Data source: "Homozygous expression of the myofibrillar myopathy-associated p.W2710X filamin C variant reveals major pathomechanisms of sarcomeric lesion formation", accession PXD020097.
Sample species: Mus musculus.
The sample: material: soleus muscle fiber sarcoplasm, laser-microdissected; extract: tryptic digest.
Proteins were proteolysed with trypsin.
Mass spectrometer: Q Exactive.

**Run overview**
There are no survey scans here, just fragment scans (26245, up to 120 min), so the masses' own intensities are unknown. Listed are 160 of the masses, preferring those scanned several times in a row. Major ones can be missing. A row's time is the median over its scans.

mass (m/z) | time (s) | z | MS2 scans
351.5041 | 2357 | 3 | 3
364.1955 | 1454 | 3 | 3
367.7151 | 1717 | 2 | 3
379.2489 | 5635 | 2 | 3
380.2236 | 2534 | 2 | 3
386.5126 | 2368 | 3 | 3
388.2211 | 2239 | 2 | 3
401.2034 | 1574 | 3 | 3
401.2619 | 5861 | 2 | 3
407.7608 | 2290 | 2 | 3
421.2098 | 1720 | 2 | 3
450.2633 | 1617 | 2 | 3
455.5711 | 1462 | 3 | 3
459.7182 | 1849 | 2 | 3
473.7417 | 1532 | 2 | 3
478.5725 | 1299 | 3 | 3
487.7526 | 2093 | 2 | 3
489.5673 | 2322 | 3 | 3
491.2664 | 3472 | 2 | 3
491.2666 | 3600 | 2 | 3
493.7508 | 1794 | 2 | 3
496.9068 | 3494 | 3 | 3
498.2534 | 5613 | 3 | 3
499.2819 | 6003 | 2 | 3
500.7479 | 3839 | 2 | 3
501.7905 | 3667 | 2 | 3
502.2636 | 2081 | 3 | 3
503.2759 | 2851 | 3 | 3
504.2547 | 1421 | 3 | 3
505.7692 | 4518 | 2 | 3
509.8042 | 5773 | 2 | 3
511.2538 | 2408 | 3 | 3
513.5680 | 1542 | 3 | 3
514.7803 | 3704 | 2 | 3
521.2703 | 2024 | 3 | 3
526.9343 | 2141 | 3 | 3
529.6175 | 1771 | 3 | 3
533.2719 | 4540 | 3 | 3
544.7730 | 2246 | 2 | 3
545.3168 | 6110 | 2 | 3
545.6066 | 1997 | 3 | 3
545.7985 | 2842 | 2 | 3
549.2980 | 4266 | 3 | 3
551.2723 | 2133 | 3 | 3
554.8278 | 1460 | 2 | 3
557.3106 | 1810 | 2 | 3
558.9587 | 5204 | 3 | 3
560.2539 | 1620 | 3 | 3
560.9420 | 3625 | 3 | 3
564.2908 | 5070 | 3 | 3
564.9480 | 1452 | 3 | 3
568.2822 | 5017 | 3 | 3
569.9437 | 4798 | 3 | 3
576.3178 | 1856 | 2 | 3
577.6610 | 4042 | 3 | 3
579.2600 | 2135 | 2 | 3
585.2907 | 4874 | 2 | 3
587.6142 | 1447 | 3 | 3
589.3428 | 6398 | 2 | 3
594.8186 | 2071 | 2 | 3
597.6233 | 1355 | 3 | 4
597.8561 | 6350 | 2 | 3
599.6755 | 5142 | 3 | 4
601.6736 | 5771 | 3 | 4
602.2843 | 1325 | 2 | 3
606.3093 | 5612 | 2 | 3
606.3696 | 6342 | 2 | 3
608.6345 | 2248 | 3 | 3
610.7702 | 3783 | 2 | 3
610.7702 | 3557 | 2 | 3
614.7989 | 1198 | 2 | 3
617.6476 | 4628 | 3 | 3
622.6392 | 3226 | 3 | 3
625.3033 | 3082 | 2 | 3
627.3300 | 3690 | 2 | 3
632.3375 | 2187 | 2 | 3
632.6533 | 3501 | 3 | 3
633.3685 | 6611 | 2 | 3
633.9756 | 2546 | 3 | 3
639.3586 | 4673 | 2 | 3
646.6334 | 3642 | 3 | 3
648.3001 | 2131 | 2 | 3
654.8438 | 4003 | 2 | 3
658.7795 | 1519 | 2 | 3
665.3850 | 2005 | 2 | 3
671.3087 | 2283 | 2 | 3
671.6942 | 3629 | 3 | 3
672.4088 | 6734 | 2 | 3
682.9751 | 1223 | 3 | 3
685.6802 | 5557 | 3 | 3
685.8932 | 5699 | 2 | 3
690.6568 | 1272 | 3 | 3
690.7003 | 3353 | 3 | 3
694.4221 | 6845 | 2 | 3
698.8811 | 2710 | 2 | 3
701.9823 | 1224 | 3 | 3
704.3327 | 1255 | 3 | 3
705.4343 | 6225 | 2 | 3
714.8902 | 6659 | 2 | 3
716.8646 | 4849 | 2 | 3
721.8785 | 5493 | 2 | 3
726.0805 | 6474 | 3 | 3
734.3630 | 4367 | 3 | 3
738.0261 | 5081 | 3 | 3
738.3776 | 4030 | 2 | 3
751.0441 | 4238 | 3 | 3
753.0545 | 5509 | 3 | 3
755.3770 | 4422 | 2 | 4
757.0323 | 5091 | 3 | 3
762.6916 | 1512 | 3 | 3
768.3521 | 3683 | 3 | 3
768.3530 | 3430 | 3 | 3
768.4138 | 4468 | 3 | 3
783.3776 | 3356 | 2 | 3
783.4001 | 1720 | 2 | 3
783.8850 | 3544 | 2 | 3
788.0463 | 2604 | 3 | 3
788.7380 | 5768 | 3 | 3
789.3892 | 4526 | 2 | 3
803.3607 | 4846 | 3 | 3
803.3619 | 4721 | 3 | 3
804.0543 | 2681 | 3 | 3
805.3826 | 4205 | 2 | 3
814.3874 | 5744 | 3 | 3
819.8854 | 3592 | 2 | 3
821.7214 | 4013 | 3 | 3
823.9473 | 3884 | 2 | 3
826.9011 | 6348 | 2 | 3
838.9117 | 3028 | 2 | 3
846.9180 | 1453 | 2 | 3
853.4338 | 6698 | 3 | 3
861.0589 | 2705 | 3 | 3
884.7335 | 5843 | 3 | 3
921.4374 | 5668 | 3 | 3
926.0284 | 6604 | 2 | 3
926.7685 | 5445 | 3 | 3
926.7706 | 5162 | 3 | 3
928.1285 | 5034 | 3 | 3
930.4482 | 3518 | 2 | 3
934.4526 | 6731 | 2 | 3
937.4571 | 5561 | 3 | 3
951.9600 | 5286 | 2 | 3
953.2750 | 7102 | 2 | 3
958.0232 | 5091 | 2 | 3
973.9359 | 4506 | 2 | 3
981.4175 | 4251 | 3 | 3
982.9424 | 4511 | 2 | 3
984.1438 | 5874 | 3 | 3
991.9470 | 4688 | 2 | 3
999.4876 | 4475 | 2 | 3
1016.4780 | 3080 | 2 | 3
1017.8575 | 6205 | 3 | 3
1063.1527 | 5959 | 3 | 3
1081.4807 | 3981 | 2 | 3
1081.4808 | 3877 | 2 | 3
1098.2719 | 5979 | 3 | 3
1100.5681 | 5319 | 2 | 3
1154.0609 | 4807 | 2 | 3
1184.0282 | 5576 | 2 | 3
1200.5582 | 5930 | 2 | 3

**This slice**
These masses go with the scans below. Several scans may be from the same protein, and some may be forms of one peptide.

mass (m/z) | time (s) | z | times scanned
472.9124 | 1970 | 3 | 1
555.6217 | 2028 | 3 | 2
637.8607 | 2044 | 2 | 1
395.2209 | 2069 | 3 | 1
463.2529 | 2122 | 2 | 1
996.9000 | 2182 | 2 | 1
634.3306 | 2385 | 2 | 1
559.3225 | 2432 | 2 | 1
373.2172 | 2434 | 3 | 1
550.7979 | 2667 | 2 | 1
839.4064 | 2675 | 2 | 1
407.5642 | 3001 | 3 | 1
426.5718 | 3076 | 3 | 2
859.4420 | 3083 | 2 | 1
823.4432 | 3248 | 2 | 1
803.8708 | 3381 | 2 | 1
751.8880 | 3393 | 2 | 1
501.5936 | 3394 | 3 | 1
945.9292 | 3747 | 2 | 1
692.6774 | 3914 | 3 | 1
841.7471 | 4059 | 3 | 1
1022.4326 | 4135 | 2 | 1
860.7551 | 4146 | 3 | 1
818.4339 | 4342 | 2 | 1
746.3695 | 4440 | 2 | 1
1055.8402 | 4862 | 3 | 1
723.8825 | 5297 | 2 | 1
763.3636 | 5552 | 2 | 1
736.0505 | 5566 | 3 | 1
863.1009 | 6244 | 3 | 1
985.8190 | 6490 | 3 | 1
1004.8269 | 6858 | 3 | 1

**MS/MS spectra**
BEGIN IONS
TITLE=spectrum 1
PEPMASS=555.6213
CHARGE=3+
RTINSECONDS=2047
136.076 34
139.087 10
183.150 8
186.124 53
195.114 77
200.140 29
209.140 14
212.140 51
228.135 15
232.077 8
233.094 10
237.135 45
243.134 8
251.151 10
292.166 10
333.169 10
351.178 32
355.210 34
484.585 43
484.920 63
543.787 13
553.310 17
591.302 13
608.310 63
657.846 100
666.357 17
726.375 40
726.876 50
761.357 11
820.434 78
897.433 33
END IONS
Leading candidate: NVHVEVYDRPSPPR
Probability correct: 90%
Assignments:
immonium Y	136.076
a2	186.124
b3-H2O	333.169
b3	351.178
y6^2	355.210
y12^3	484.585
y12^3+i	484.920
y9^2	543.787
y5	553.310
y10^2	608.310
y11^2	657.846
y12^2	726.375
y12^2+i	726.876

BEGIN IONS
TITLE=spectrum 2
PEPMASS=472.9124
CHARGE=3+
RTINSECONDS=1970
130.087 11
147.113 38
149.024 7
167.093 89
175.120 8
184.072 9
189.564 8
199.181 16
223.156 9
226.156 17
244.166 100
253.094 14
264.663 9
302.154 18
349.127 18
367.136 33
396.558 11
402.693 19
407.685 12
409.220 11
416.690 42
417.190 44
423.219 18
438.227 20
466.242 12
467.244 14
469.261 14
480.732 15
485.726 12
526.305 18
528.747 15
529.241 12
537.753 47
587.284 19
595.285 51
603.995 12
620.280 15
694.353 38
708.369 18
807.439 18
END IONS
Leading candidate: NDHISAH[Carbamidomethyl]LEVPK
Probability correct: 75%
Assignments:
y1-NH3	130.087
y1	147.113
b3^2	184.072
y2-H2O	226.156
y2	244.166
DH internal	253.094
b3-H2O	349.127
b3	367.136
y10^3	396.558
b7-H2O^2	407.685
HISA internal	409.220
b7^2	416.690
b7^2+i	417.190
ISAH[Carbamidomethyl] internal	466.242
y8^2	469.261
b9-H2O^2	528.747
b9-NH3^2	529.241
b9^2	537.753
b10^2	587.284
b6-H2O	620.280

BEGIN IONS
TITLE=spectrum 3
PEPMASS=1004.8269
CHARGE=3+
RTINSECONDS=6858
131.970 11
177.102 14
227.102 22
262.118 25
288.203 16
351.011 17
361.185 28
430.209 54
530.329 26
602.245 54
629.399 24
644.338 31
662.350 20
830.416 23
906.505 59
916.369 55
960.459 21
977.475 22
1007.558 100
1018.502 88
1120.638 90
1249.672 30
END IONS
Leading candidate: [Carbamidomethyl]-FGVSLTWEPPEYDGGAEITNYVIELR
Probability correct: 40%
Assignments:
a1	177.102
EP internal	227.102
b2	262.118
y2	288.203
b3	361.185
b4-H2O	430.209
y4	530.329
PPEYD internal	602.245
y5	629.399
b6-H2O	644.338
b6	662.350
b7-H2O	830.416
y7	906.505
b8	977.475
y8	1007.558
y18^2	1018.502
y9	1120.638
y10	1249.672

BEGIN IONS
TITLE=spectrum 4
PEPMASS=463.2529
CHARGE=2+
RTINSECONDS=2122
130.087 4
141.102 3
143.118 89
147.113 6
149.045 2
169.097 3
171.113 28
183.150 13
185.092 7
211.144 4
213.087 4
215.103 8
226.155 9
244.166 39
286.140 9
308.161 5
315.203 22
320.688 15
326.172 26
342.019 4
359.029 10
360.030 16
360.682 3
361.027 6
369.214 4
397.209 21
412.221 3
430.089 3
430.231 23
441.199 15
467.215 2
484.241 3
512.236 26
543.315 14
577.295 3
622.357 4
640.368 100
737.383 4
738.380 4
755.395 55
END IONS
Leading candidate: AVDPIDAPK
Probability correct: 99%
Assignments:
y1-NH3	130.087
AP-CO internal	141.102
a2	143.118
y1	147.113
AP internal	169.097
b2	171.113
PI-CO internal	183.150
DP-CO internal	185.092
PI internal	211.144
DP internal	213.087
VD internal	215.103
y2-H2O	226.155
y2	244.166
b3	286.140
y3	315.203
y6^2	320.688
DPI internal	326.172
PIDA internal	397.209
y4-H2O	412.221
y4	430.231
DPID internal	441.199
y5	543.315
y6-H2O	622.357
y6	640.368
y7-H2O	737.383
y7	755.395

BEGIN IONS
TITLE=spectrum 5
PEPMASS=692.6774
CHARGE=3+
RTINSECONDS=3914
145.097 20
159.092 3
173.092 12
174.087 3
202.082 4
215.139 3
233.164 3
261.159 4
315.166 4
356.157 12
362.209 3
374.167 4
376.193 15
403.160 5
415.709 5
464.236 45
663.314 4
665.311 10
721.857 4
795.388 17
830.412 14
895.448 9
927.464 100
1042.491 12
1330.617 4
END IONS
Leading candidate: TANSIFLTWDPPKNDGGSR
Probability correct: 99%
Assignments:
a2	145.097
immonium W	159.092
b2	173.092
NS-CO internal	174.087
NS internal	202.082
LT internal	215.139
IF-CO internal	233.164
IF internal	261.159
NSI internal	315.166
b4-H2O	356.157
FLT internal	362.209
b4	374.167
y4	376.193
TWD internal	403.160
y8^2	415.709
y9^2	464.236
y12^2	665.311
y13^2	721.857
y14^2	795.388
y8	830.412
y16^2	895.448
y9	927.464
y10	1042.491

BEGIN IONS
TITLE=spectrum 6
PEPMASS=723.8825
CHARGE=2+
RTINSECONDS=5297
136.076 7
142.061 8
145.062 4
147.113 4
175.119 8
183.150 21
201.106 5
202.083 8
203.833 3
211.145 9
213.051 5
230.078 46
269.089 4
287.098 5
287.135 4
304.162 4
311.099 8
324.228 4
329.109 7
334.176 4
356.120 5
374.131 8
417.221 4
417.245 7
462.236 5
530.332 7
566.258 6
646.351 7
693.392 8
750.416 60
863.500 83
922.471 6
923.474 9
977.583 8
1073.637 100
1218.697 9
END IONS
Leading candidate: [Carbamidomethyl]-DGGSPILGYIIER
Probability correct: 60%
Competing matches: D[Carbamidomethyl]GGSPILGYIIER - 10%
Positional isomers that this scan does not fully resolve.
Assignments under the best match:
immonium Y	136.076
a1	145.062
y1	175.119
PI-CO internal	183.150
a2	202.083
PI internal	211.145
b2	230.078
b3-H2O	269.089
b3	287.098
y2-NH3	287.135
y2	304.162
PIL internal	324.228
LGY internal	334.176
b4-H2O	356.120
b4	374.131
y3	417.245
y4	530.332
b6-H2O	566.258
y5	693.392
y6	750.416
y7	863.500
y9	1073.637

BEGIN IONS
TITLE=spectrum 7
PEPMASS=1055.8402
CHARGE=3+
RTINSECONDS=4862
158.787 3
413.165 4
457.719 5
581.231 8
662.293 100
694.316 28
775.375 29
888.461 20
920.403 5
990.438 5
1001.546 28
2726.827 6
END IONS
Leading candidate: [Carbamidomethyl]-DGVHDIPEDAQLETAENSSVIIIPEC[Carbamidomethyl]TR
Probability correct: 30%
Competing matches: DGVH[Carbamidomethyl]DIPEDAQLETAENSSVIIIPEC[Carbamidomethyl]TR - 5%
Positional isomers that this scan does not fully resolve.
Assignments under the best match:
PEDA internal	413.165
b5	581.231
y5	662.293
b6	694.316
y6	775.375
y7	888.461
b8	920.403
y8	1001.546

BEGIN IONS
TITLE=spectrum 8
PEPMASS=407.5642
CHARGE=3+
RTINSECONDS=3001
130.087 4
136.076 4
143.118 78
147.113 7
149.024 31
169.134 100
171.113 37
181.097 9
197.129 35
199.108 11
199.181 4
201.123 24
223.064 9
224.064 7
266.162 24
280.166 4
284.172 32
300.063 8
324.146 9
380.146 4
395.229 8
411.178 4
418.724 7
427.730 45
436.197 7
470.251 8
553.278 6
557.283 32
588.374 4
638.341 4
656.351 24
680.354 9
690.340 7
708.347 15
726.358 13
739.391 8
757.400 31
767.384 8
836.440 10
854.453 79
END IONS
Leading candidate: AVPVPTVSWHK
Probability correct: 99%
Assignments:
y1-NH3	130.087
a2	143.118
y1	147.113
VP-CO internal	169.134
b2	171.113
PT-H2O internal	181.097
VP internal	197.129
PT internal	199.108
TV internal	201.123
y2-H2O	266.162
y2	284.172
WH internal	324.146
PVPT internal	395.229
SWH internal	411.178
y7-H2O^2	418.724
y7^2	427.730
y3	470.251
y4	557.283
y5-H2O	638.341
y5	656.351
PTVSWH internal	708.347
y6-H2O	739.391
y6	757.400
y7-H2O	836.440
y7	854.453

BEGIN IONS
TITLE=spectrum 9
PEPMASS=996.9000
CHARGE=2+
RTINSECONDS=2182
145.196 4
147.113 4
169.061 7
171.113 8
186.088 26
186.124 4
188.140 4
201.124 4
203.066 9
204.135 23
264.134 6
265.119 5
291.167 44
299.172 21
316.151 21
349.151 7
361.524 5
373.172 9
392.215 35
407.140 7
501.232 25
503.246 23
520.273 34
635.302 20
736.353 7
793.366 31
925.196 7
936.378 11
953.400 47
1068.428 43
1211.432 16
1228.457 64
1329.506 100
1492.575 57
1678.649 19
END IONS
Leading candidate: SDIGQYTC[Carbamidomethyl]DC[Carbamidomethyl]GTDQTSGK
Probability correct: 99%
Assignments:
y1	147.113
IG internal	171.113
GQ internal	186.088
y2-H2O	186.124
b2	203.066
y2	204.135
YT internal	265.119
y3	291.167
IGQ internal	299.172
b3	316.151
GQY internal	349.151
b4	373.172
y4	392.215
b5	501.232
y5-NH3	503.246
y5	520.273
y6	635.302
y7	736.353
y8	793.366
y9-NH3	936.378
y9	953.400
y10	1068.428
y11-NH3	1211.432
y11	1228.457
y12	1329.506
y13	1492.575

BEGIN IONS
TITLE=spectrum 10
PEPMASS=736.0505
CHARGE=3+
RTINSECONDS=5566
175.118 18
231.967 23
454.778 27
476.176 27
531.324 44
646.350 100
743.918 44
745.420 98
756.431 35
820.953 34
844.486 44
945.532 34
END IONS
Leading candidate: DTFTTPGPPYALTVVDVTK[Formyl]R
Probability correct: 40%
Assignments:
y1	175.118
y4	531.324
y5	646.350
y13^2	743.918
y6	745.420
y15^2	820.953
y7	844.486
y8	945.532

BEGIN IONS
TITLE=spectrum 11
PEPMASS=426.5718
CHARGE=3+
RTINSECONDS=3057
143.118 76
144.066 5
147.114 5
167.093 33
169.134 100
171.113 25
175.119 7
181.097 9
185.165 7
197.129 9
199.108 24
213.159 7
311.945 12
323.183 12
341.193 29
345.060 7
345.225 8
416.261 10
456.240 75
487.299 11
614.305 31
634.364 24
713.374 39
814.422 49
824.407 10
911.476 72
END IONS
Against scan 8, the neutral mass is about 57.02 Da heavier. Recurring here: that scan's b2 and y1. Moved by the same mass: that scan's y2 to 341.193, y4 to 614.305, y5 to 713.374, y6 to 814.422, y7 to 911.476.
Leading candidate: AVPVPTVSWH[Carbamidomethyl]K
Probability correct: 90%
Assignments:
a2	143.118
y1	147.114
VP-CO internal	169.134
b2	171.113
PT-H2O internal	181.097
VP internal	197.129
PT internal	199.108
y2-H2O	323.183
y2	341.193
y7^2	456.240
y4	614.305
y5	713.374
y6	814.422
y7	911.476

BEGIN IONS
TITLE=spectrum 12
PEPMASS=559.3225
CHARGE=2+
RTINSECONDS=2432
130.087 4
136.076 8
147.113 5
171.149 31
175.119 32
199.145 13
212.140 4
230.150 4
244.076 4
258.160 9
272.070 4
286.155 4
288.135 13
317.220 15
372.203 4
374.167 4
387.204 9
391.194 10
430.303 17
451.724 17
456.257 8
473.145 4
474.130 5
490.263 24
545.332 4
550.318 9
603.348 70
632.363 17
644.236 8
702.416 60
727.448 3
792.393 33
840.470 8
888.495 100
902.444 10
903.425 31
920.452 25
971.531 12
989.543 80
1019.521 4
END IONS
Leading candidate: KTWVLVTDR
Probability correct: 99%
Assignments:
y1	175.119
b2-H2O	212.140
b2	230.150
WV-CO internal	258.160
WV internal	286.155
TW internal	288.135
y3-NH3	374.167
TWV internal	387.204
y3	391.194
y4	490.263
parent-H2O^2	550.318
y5	603.348
y6	702.416
b6	727.448
y7	888.495
y8-H2O	971.531
y8	989.543

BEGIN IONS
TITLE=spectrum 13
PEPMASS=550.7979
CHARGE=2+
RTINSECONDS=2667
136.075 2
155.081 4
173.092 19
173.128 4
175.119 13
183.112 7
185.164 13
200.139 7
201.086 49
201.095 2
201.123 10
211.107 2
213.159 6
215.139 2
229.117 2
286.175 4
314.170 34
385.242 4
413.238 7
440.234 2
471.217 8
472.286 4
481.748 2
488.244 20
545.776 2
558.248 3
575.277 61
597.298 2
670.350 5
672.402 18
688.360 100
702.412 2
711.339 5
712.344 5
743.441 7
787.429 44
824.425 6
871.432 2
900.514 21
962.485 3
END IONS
Leading candidate: AELVISPSER
Probability correct: 90%
Assignments:
a2	173.092
IS-CO internal	173.128
y1	175.119
IS-H2O internal	183.112
LV-CO internal	185.164
b2	201.086
IS internal	201.123
LV internal	213.159
a3	286.175
b3	314.170
a4	385.242
b4	413.238
y4-NH3	471.217
y4	488.244
y5-NH3	558.248
y5	575.277
y6-H2O	670.350
y6	688.360
y7	787.429
y8	900.514

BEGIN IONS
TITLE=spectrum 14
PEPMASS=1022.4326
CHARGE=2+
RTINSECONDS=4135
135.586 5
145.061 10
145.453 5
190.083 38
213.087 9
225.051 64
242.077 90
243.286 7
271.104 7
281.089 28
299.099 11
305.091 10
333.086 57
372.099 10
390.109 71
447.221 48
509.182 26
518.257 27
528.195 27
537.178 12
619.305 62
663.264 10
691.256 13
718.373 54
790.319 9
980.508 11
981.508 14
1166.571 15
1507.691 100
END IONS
Leading candidate: [Carbamidomethyl]-DC[Carbamidomethyl]GFPDEGEYVVTAGQDK
Probability correct: 85%
Assignments:
a1	145.061
PD internal	213.087
a2	305.091
b2	333.086
b3-H2O	372.099
b3	390.109
y4	447.221
a4	509.182
y5	518.257
PDEGE internal	528.195
b4	537.178
y6	619.305
PDEGEY internal	691.256
y7	718.373
y9	980.508
y11	1166.571
y14	1507.691

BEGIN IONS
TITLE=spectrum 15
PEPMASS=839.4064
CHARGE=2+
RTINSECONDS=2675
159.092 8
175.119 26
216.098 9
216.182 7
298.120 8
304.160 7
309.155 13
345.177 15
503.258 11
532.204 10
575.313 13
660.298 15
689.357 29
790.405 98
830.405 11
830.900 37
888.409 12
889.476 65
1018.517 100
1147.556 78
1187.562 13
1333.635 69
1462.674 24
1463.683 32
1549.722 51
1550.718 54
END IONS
Leading candidate: KSEWEEVTNTAVER
Probability correct: 99%
Assignments:
immonium W	159.092
y1	175.119
TN internal	216.098
y2	304.160
b3	345.177
SEWE internal	532.204
y5	575.313
b5	660.298
y6	689.357
y7	790.405
parent-H2O^2	830.405
parent-NH3^2	830.900
b7	888.409
y8	889.476
y9	1018.517
y10	1147.556
y11	1333.635
y12	1462.674
y12+i	1463.683
y13	1549.722
y13+i	1550.718

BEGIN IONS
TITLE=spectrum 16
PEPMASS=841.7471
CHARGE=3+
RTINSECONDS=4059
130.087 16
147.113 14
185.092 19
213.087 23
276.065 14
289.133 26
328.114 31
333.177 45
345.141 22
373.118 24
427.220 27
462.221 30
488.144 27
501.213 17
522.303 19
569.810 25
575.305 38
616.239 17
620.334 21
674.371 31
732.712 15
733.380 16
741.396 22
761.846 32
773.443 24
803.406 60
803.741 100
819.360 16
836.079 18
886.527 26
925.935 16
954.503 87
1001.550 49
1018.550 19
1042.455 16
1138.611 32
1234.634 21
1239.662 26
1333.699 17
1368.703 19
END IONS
Leading candidate: DPDC[Carbamidomethyl]KPTIDLETHDIVVIEGEK
Probability correct: 99%
Assignments:
y1-NH3	130.087
y1	147.113
a2	185.092
b2	213.087
DC[Carbamidomethyl] internal	276.065
C[Carbamidomethyl]K internal	289.133
b3	328.114
y3	333.177
PDC[Carbamidomethyl] internal	373.118
PTID internal	427.220
y4	462.221
b4	488.144
PDC[Carbamidomethyl]K internal	501.213
y10^2	569.810
y5	575.305
b5	616.239
y11^2	620.334
y6	674.371
y19^3	732.712
y13^2	741.396
b13^2	761.846
y7	773.443
y21^3	803.406
y21^3+i	803.741
b14^2	819.360
parent-NH3^3	836.079
y8	886.527
y17^2	954.503
y9	1001.550
y18^2	1018.550
b9	1042.455
y10	1138.611
y11	1239.662
y12	1368.703

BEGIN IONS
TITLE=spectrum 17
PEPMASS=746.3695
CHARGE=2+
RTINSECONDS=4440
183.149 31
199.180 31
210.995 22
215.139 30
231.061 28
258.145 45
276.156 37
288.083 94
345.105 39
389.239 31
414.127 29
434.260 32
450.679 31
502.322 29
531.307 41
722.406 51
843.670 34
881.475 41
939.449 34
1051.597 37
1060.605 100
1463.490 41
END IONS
Leading candidate: [Formyl]-SDGGSPIQGYIIEK
Probability correct: 85%
Assignments:
b2	231.061
y2-H2O	258.145
y2	276.156
b3	288.083
b4	345.105
y3	389.239
b5-H2O	414.127
y4	502.322
y6	722.406
y9	1060.605

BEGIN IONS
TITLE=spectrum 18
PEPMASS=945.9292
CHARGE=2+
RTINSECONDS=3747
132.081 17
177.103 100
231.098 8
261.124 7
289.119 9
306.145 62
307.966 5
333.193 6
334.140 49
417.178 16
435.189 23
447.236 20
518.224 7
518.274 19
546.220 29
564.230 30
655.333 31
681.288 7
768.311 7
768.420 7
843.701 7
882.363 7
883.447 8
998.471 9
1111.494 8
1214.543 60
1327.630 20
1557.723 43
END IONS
Leading candidate: [Carbamidomethyl]-FETEISEDDIHANWK
Probability correct: 65%
Competing matches: FE[Carbamidomethyl]TEISEDDIHANWK - 10%
Positional isomers that this scan does not fully resolve.
Assignments under the best match:
a1	177.103
ET internal	231.098
a2	306.145
y2	333.193
b2	334.140
b3-H2O	417.178
b3	435.189
y3	447.236
y4	518.274
b4-H2O	546.220
b4	564.230
y5	655.333
y6	768.420
y7	883.447
y8	998.471
y10	1214.543
y11	1327.630
y13	1557.723

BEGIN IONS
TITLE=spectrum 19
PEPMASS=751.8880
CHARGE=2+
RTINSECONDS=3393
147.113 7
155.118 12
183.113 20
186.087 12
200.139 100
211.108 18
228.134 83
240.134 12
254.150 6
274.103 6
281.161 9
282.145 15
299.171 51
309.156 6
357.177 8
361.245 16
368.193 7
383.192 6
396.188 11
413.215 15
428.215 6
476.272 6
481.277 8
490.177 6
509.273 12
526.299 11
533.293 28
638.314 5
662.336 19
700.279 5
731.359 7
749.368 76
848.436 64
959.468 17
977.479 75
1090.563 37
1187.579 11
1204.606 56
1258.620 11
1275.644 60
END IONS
Leading candidate: NLANLEVSEGDTIK
Probability correct: 99%
Assignments:
y1	147.113
AN internal	186.087
a2	200.139
b2-NH3	211.108
b2	228.134
SEG internal	274.103
b3-H2O	281.161
b3-NH3	282.145
b3	299.171
NLE internal	357.177
y3	361.245
b4-NH3	396.188
b4	413.215
ANLE internal	428.215
y4	476.272
b5-NH3	509.273
b5	526.299
y5	533.293
y6	662.336
y7-H2O	731.359
y7	749.368
y8	848.436
y9-H2O	959.468
y9	977.479
y10	1090.563
y11-NH3	1187.579
y11	1204.606
y12-NH3	1258.620
y12	1275.644

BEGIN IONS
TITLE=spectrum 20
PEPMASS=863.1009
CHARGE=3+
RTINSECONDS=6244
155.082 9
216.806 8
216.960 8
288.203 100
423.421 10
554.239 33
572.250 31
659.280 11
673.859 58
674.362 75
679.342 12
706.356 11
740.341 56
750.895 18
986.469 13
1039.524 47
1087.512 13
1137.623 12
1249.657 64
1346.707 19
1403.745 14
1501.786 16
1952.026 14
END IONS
Leading candidate: [Carbamidomethyl]-APC[Carbamidomethyl]SVSVLDTPGPPINFVFEDIR
Probability correct: 40%
Assignments:
PG internal	155.082
y2	288.203
b5-H2O	554.239
b5	572.250
b6	659.280
y11^2	673.859
y11^2+i	674.362
y5	679.342
b7-H2O	740.341
y13^2	750.895
b9	986.469
y8	1039.524
b10	1087.512
y10	1249.657
y11	1346.707
y12	1403.745

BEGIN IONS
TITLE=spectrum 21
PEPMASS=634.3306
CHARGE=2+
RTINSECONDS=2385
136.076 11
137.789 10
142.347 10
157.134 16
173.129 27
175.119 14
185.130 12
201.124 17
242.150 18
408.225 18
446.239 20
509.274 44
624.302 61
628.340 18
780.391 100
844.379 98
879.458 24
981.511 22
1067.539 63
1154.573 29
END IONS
Leading candidate: LSSTVK[Formyl]DTNFK
Probability correct: 90%
Assignments:
a2	173.129
b2	201.124
y3	408.225
y4	509.274
y5	624.302
y6	780.391
y7	879.458
y9	1067.539
y10	1154.573

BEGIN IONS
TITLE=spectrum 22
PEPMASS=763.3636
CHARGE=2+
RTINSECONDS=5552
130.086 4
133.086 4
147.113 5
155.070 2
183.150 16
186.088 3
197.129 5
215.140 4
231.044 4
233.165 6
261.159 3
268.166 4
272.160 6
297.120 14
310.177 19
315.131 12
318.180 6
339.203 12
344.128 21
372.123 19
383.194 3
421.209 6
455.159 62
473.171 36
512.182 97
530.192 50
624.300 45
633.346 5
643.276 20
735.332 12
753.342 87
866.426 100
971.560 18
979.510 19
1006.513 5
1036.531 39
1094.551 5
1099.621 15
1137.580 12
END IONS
Leading candidate: C[Carbamidomethyl]DITGLIEGQEYK
Probability correct: 99%
Assignments:
y1-NH3	130.086
y1	147.113
GQ internal	186.088
IT-H2O internal	197.129
IT internal	215.140
ITG internal	272.160
EGQ-H2O internal	297.120
y2	310.177
EGQ internal	315.131
y3-H2O	421.209
y5	624.300
y6-H2O	735.332
y6	753.342
y7	866.426
y8	979.510
y9	1036.531
y10	1137.580

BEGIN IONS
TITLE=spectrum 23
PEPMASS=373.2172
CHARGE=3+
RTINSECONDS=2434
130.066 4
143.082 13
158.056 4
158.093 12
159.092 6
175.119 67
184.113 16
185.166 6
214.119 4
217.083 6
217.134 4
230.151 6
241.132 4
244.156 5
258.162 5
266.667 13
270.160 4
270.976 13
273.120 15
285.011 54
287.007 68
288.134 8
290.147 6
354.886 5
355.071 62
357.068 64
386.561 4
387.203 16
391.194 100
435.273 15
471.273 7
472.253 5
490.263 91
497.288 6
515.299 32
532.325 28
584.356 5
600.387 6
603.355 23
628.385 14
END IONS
The same neutral mass as scan 12, at another charge and at about the same time. Shared peaks include that scan's b2, y1, y3 and y4.
Leading candidate: KTWVLVTDR
Probability correct: 99%
Assignments:
y1-NH3	158.093
immonium W	159.092
y1	175.119
TD internal	217.083
b2	230.151
y2-NH3	273.120
TW internal	288.134
y2	290.147
TWV internal	387.203
y3	391.194
y4-H2O	472.253
y4	490.263
b4-H2O	497.288
b4	515.299
a5	600.387
b5	628.385

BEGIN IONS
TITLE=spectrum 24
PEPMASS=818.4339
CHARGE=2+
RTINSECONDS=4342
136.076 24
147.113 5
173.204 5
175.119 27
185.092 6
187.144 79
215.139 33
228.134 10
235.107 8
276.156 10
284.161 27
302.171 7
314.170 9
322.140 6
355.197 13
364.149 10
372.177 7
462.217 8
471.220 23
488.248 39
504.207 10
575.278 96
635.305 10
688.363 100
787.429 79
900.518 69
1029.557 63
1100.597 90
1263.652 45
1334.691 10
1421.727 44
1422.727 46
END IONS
Against scan 13, this peptide measures about 535.27 Da heavier. The peaks in common include that scan's y1, y4, y5, y6, y7 and y8.
Leading candidate: TISAYAELVISPSER
Probability correct: 99%
Assignments:
immonium Y	136.076
y1	175.119
SP internal	185.092
a2	187.144
b2	215.139
AY internal	235.107
b3-H2O	284.161
b3	302.171
AEL internal	314.170
SAY internal	322.140
b4-H2O	355.197
YAE internal	364.149
y4-NH3	471.220
y4	488.248
y5	575.278
y6	688.363
y7	787.429
y8	900.518
y9	1029.557
y10	1100.597
y11	1263.652
y12	1334.691
y13	1421.727
y13+i	1422.727

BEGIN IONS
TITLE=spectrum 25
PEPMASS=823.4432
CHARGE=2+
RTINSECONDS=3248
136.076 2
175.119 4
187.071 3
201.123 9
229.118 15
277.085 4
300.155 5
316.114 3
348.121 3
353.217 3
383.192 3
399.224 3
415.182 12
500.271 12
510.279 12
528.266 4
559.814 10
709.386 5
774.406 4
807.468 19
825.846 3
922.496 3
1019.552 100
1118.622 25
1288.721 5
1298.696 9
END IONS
Leading candidate: VEEGIVPDKEYVLR
Probability correct: 99%
Assignments:
immonium Y	136.076
y1	175.119
EG internal	187.071
a2	201.123
b2	229.118
EGI internal	300.155
EEG internal	316.114
EGIV internal	399.224
b4	415.182
a5	500.271
y8^2	510.279
b5	528.266
y9^2	559.814
y12^2	709.386
y6	807.468
y7	922.496
y8	1019.552
y9	1118.622
y11	1288.721

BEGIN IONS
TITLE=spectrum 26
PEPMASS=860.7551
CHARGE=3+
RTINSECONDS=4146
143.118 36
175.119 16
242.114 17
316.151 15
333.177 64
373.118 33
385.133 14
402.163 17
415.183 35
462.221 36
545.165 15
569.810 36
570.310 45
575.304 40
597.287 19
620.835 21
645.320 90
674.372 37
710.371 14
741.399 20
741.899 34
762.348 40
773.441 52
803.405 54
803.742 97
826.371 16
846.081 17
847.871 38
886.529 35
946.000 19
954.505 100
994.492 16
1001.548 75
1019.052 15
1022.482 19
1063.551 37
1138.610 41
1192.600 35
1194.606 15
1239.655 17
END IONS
Against scan 16, this peptide measures about 57.02 Da heavier. Shared peaks include scan 16's y8, y9, y10, y10^2, y11, y13^2, y17^2 and y21^3. Moved by the same mass, divided by the ion's charge: that scan's b3 to 385.133, b4 to 545.165, b14^2 to 847.871.
Leading candidate: [Carbamidomethyl]-DPDC[Carbamidomethyl]KPTIDLETHDIVVIEGEK
Probability correct: 65%
Assignments:
a2	242.114
y3-NH3	316.151
y3	333.177
PDC[Carbamidomethyl] internal	373.118
b3	385.133
y4	462.221
b4	545.165
y10^2	569.810
y10^2+i	570.310
y5	575.304
y6	674.372
y13^2	741.399
y13^2+i	741.899
y7	773.441
y21^3	803.405
y21^3+i	803.742
b14^2	847.871
y8	886.529
y17-NH3^2	946.000
y17^2	954.505
y9	1001.548
y10	1138.610
y11	1239.655

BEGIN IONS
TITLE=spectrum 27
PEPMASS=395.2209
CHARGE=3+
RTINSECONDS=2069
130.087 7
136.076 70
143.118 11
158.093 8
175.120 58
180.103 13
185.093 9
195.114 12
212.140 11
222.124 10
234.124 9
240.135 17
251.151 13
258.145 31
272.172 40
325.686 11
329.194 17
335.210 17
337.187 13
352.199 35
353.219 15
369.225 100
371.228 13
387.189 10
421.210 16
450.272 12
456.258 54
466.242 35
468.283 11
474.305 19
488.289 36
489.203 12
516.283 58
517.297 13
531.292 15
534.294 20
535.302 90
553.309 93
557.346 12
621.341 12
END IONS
Leading candidate: EKLYPPSPPR
Probability correct: 99%
Assignments:
immonium Y	136.076
y1-NH3	158.093
y1	175.120
PS internal	185.093
PP internal	195.114
b2-H2O	240.135
b2	258.145
y2	272.172
y6^2	325.686
y3-NH3	352.199
b3-H2O	353.219
y3	369.225
b3	371.228
y4	456.258
b4-H2O	516.283
b4	534.294
y5-H2O	535.302
y5	553.309

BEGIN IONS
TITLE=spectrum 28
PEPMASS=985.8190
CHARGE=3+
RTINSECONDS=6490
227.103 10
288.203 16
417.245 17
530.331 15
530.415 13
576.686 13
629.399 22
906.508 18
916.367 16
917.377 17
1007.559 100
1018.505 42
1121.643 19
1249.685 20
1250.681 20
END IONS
Leading candidate: FGVSLTWEPPEYDGGAEITNYVIELR
Probability correct: 90%
Assignments:
EP internal	227.103
y2	288.203
y3	417.245
y4	530.331
y5	629.399
y7	906.508
y8	1007.559
y18^2	1018.505
y10	1249.685
y10+i	1250.681

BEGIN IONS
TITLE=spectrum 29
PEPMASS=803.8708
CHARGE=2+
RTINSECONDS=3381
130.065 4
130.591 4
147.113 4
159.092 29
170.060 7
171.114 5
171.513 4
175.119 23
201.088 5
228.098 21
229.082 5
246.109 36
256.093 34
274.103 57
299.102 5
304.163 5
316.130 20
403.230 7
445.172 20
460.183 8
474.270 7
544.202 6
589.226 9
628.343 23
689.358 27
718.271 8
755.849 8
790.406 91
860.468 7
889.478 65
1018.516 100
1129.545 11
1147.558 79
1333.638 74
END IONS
Against scan 15, the neutral mass is about 71.07 Da lighter. The peaks in common include scan 15's y1, y2, y6, y7, y8, y9, y10 and y11. Shifted by that mass: that scan's b3 to 274.103 (b2 here), b5 to 589.226 (b4 here).
Leading candidate: [Carbamidomethyl]-SEWEEVTNTAVER
Probability correct: 65%
Competing matches: SE[Carbamidomethyl]WEEVTNTAVER - 5%
Positional isomers that this scan does not fully resolve.
Assignments under the best match:
immonium W	159.092
AV internal	171.114
y1	175.119
a2	246.109
b2-H2O	256.093
b2	274.103
y2	304.163
EW internal	316.130
y3	403.230
EWE internal	445.172
b3	460.183
y4	474.270
b4	589.226
y6	689.358
b5	718.271
y7	790.406
y8	889.478
y9	1018.516
y10-H2O	1129.545
y10	1147.558
y11	1333.638

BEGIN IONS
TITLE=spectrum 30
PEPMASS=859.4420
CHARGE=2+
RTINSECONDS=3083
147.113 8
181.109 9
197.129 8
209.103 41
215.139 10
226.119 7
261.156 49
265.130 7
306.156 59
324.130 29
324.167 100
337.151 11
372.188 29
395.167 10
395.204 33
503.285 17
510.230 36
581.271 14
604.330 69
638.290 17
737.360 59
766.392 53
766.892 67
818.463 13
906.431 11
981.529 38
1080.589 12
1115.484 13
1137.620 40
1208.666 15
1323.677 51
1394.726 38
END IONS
Leading candidate: SVHADAGVYTITLENK
Probability correct: 99%
Assignments:
y1	147.113
HA-CO internal	181.109
TI-H2O internal	197.129
HA internal	209.103
TI internal	215.139
y2	261.156
b3-H2O	306.156
HAD internal	324.130
b3	324.167
y3-H2O	372.188
HADA internal	395.167
b4	395.204
y4	503.285
b5	510.230
b6	581.271
y5	604.330
b7	638.290
b8	737.360
y14^2	766.392
y14^2+i	766.892
y7	818.463
y8	981.529
y9	1080.589
y10	1137.620
y11	1208.666
y12	1323.677
y13	1394.726

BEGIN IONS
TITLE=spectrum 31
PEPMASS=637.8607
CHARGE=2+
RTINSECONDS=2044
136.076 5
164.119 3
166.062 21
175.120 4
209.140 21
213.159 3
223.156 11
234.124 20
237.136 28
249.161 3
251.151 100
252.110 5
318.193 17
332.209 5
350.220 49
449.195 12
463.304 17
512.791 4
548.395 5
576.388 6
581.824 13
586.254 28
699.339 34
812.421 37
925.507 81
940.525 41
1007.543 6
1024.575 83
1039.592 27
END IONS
Leading candidate: IHVLILHNC[Carbamidomethyl]R
Probability correct: 99%
Assignments:
y1	175.120
HV-CO internal	209.140
VL internal	213.159
a2	223.156
HV internal	237.136
b2	251.151
HN internal	252.110
b3-H2O	332.209
b3	350.220
y3	449.195
b4	463.304
y8^2	512.791
a5	548.395
b5	576.388
y4	586.254
y5	699.339
y6	812.421
y7	925.507
y8-NH3	1007.543
y8	1024.575

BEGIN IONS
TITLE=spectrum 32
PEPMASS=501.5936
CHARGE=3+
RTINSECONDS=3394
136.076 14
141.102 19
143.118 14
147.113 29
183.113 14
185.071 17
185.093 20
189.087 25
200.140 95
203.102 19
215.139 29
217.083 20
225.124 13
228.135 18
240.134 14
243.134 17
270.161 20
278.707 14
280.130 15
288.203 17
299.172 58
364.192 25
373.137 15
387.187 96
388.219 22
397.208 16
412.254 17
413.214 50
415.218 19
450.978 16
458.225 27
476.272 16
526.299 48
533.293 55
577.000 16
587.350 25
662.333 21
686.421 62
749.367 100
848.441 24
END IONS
Same neutral mass as scan 19, in a different charge state and at about the same time. The peaks in common include scan 19's b4, b5, y1, y4, y5, y6, y7 and y8.
Leading candidate: NLANLEVSEGDTIK
Probability correct: 99%
Assignments:
y1	147.113
SE-CO internal	189.087
a2	200.140
TI internal	215.139
SE internal	217.083
LE-H2O internal	225.124
b2	228.135
LE internal	243.134
b3	299.172
GDTI internal	387.187
LANL internal	412.254
b4	413.214
y4	476.272
b5	526.299
y5	533.293
y6	662.333
y7	749.367
y8	848.441

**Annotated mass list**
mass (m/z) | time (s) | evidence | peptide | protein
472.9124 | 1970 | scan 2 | NDHISAH[Carbamidomethyl]LEVPK (uncertain) | Ttn, if the peptide is right
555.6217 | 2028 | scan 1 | NVHVEVYDRPSPPR | Ttn
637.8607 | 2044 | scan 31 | IHVLILHNC[Carbamidomethyl]R | Ttn
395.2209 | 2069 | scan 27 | EKLYPPSPPR | Ttn
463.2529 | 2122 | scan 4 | AVDPIDAPK | Ttn
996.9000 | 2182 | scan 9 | SDIGQYTC[Carbamidomethyl]DC[Carbamidomethyl]GTDQTSGK | Ttn
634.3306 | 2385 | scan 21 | LSSTVK[Formyl]DTNFK | Ttn
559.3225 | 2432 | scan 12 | KTWVLVTDR | Ttn
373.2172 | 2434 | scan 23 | KTWVLVTDR | Ttn
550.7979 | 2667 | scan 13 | AELVISPSER | Ttn
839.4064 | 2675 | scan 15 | KSEWEEVTNTAVER | Ttn
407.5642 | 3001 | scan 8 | AVPVPTVSWHK | Ttn
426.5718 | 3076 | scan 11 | AVPVPTVSWH[Carbamidomethyl]K | Ttn
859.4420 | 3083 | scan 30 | SVHADAGVYTITLENK | Ttn
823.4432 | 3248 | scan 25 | VEEGIVPDKEYVLR | Ttn
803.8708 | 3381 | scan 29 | [Carbamidomethyl]-SEWEEVTNTAVER (uncertain) | Ttn, if the peptide is right
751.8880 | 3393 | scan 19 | NLANLEVSEGDTIK | Ttn
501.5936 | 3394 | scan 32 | NLANLEVSEGDTIK | Ttn
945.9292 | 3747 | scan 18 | [Carbamidomethyl]-FETEISEDDIHANWK (uncertain) | Ttn, if the peptide is right
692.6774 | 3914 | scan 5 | TANSIFLTWDPPKNDGGSR | Ttn
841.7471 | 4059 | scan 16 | DPDC[Carbamidomethyl]KPTIDLETHDIVVIEGEK | Ttn
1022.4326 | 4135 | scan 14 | [Carbamidomethyl]-DC[Carbamidomethyl]GFPDEGEYVVTAGQDK | Ttn
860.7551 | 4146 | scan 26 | [Carbamidomethyl]-DPDC[Carbamidomethyl]KPTIDLETHDIVVIEGEK (uncertain) | Ttn, if the peptide is right
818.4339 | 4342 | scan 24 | TISAYAELVISPSER | Ttn
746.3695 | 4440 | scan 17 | [Formyl]-SDGGSPIQGYIIEK | Ttn
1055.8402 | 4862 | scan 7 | [Carbamidomethyl]-DGVHDIPEDAQLETAENSSVIIIPEC[Carbamidomethyl]TR (only a guess) | Ttn, if the peptide is right
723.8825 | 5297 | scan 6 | [Carbamidomethyl]-DGGSPILGYIIER (uncertain) | Ttn, if the peptide is right
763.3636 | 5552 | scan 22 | C[Carbamidomethyl]DITGLIEGQEYK | Ttn
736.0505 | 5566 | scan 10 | DTFTTPGPPYALTVVDVTK[Formyl]R (only a guess) | Ttn, if the peptide is right
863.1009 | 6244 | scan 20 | [Carbamidomethyl]-APC[Carbamidomethyl]SVSVLDTPGPPINFVFEDIR (only a guess) | Ttn, if the peptide is right
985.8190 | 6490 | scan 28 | FGVSLTWEPPEYDGGAEITNYVIELR | Ttn
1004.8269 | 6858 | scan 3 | [Carbamidomethyl]-FGVSLTWEPPEYDGGAEITNYVIELR (only a guess) | Ttn, if the peptide is right

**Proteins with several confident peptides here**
- Scans 1, 4, 5, 8, 9, 11, 12, 13, 14, 15, 16, 17, 19, 21, 22, 23, 24, 25, 27, 28, 30, 31 and 32: 20 peptides of Titin (Ttn, A2ASS6). These scans cover residues 13871-13888, 13949-13958, 14257-14270, 14583-14600, 14923-14931, 14994-15019, 15234-15248, 15389-15407, 15622-15632, 15868-15877, 16135-16148, 16171-16192, 16201-16211, 16238-16253, 16463-16471, 17043-17055, 17109-17122, 17278-17291 and 17332-17345 of its 35213 residues. Scans 2, 3, 6, 7, 10, 18, 20, 26 and 29 may belong here too.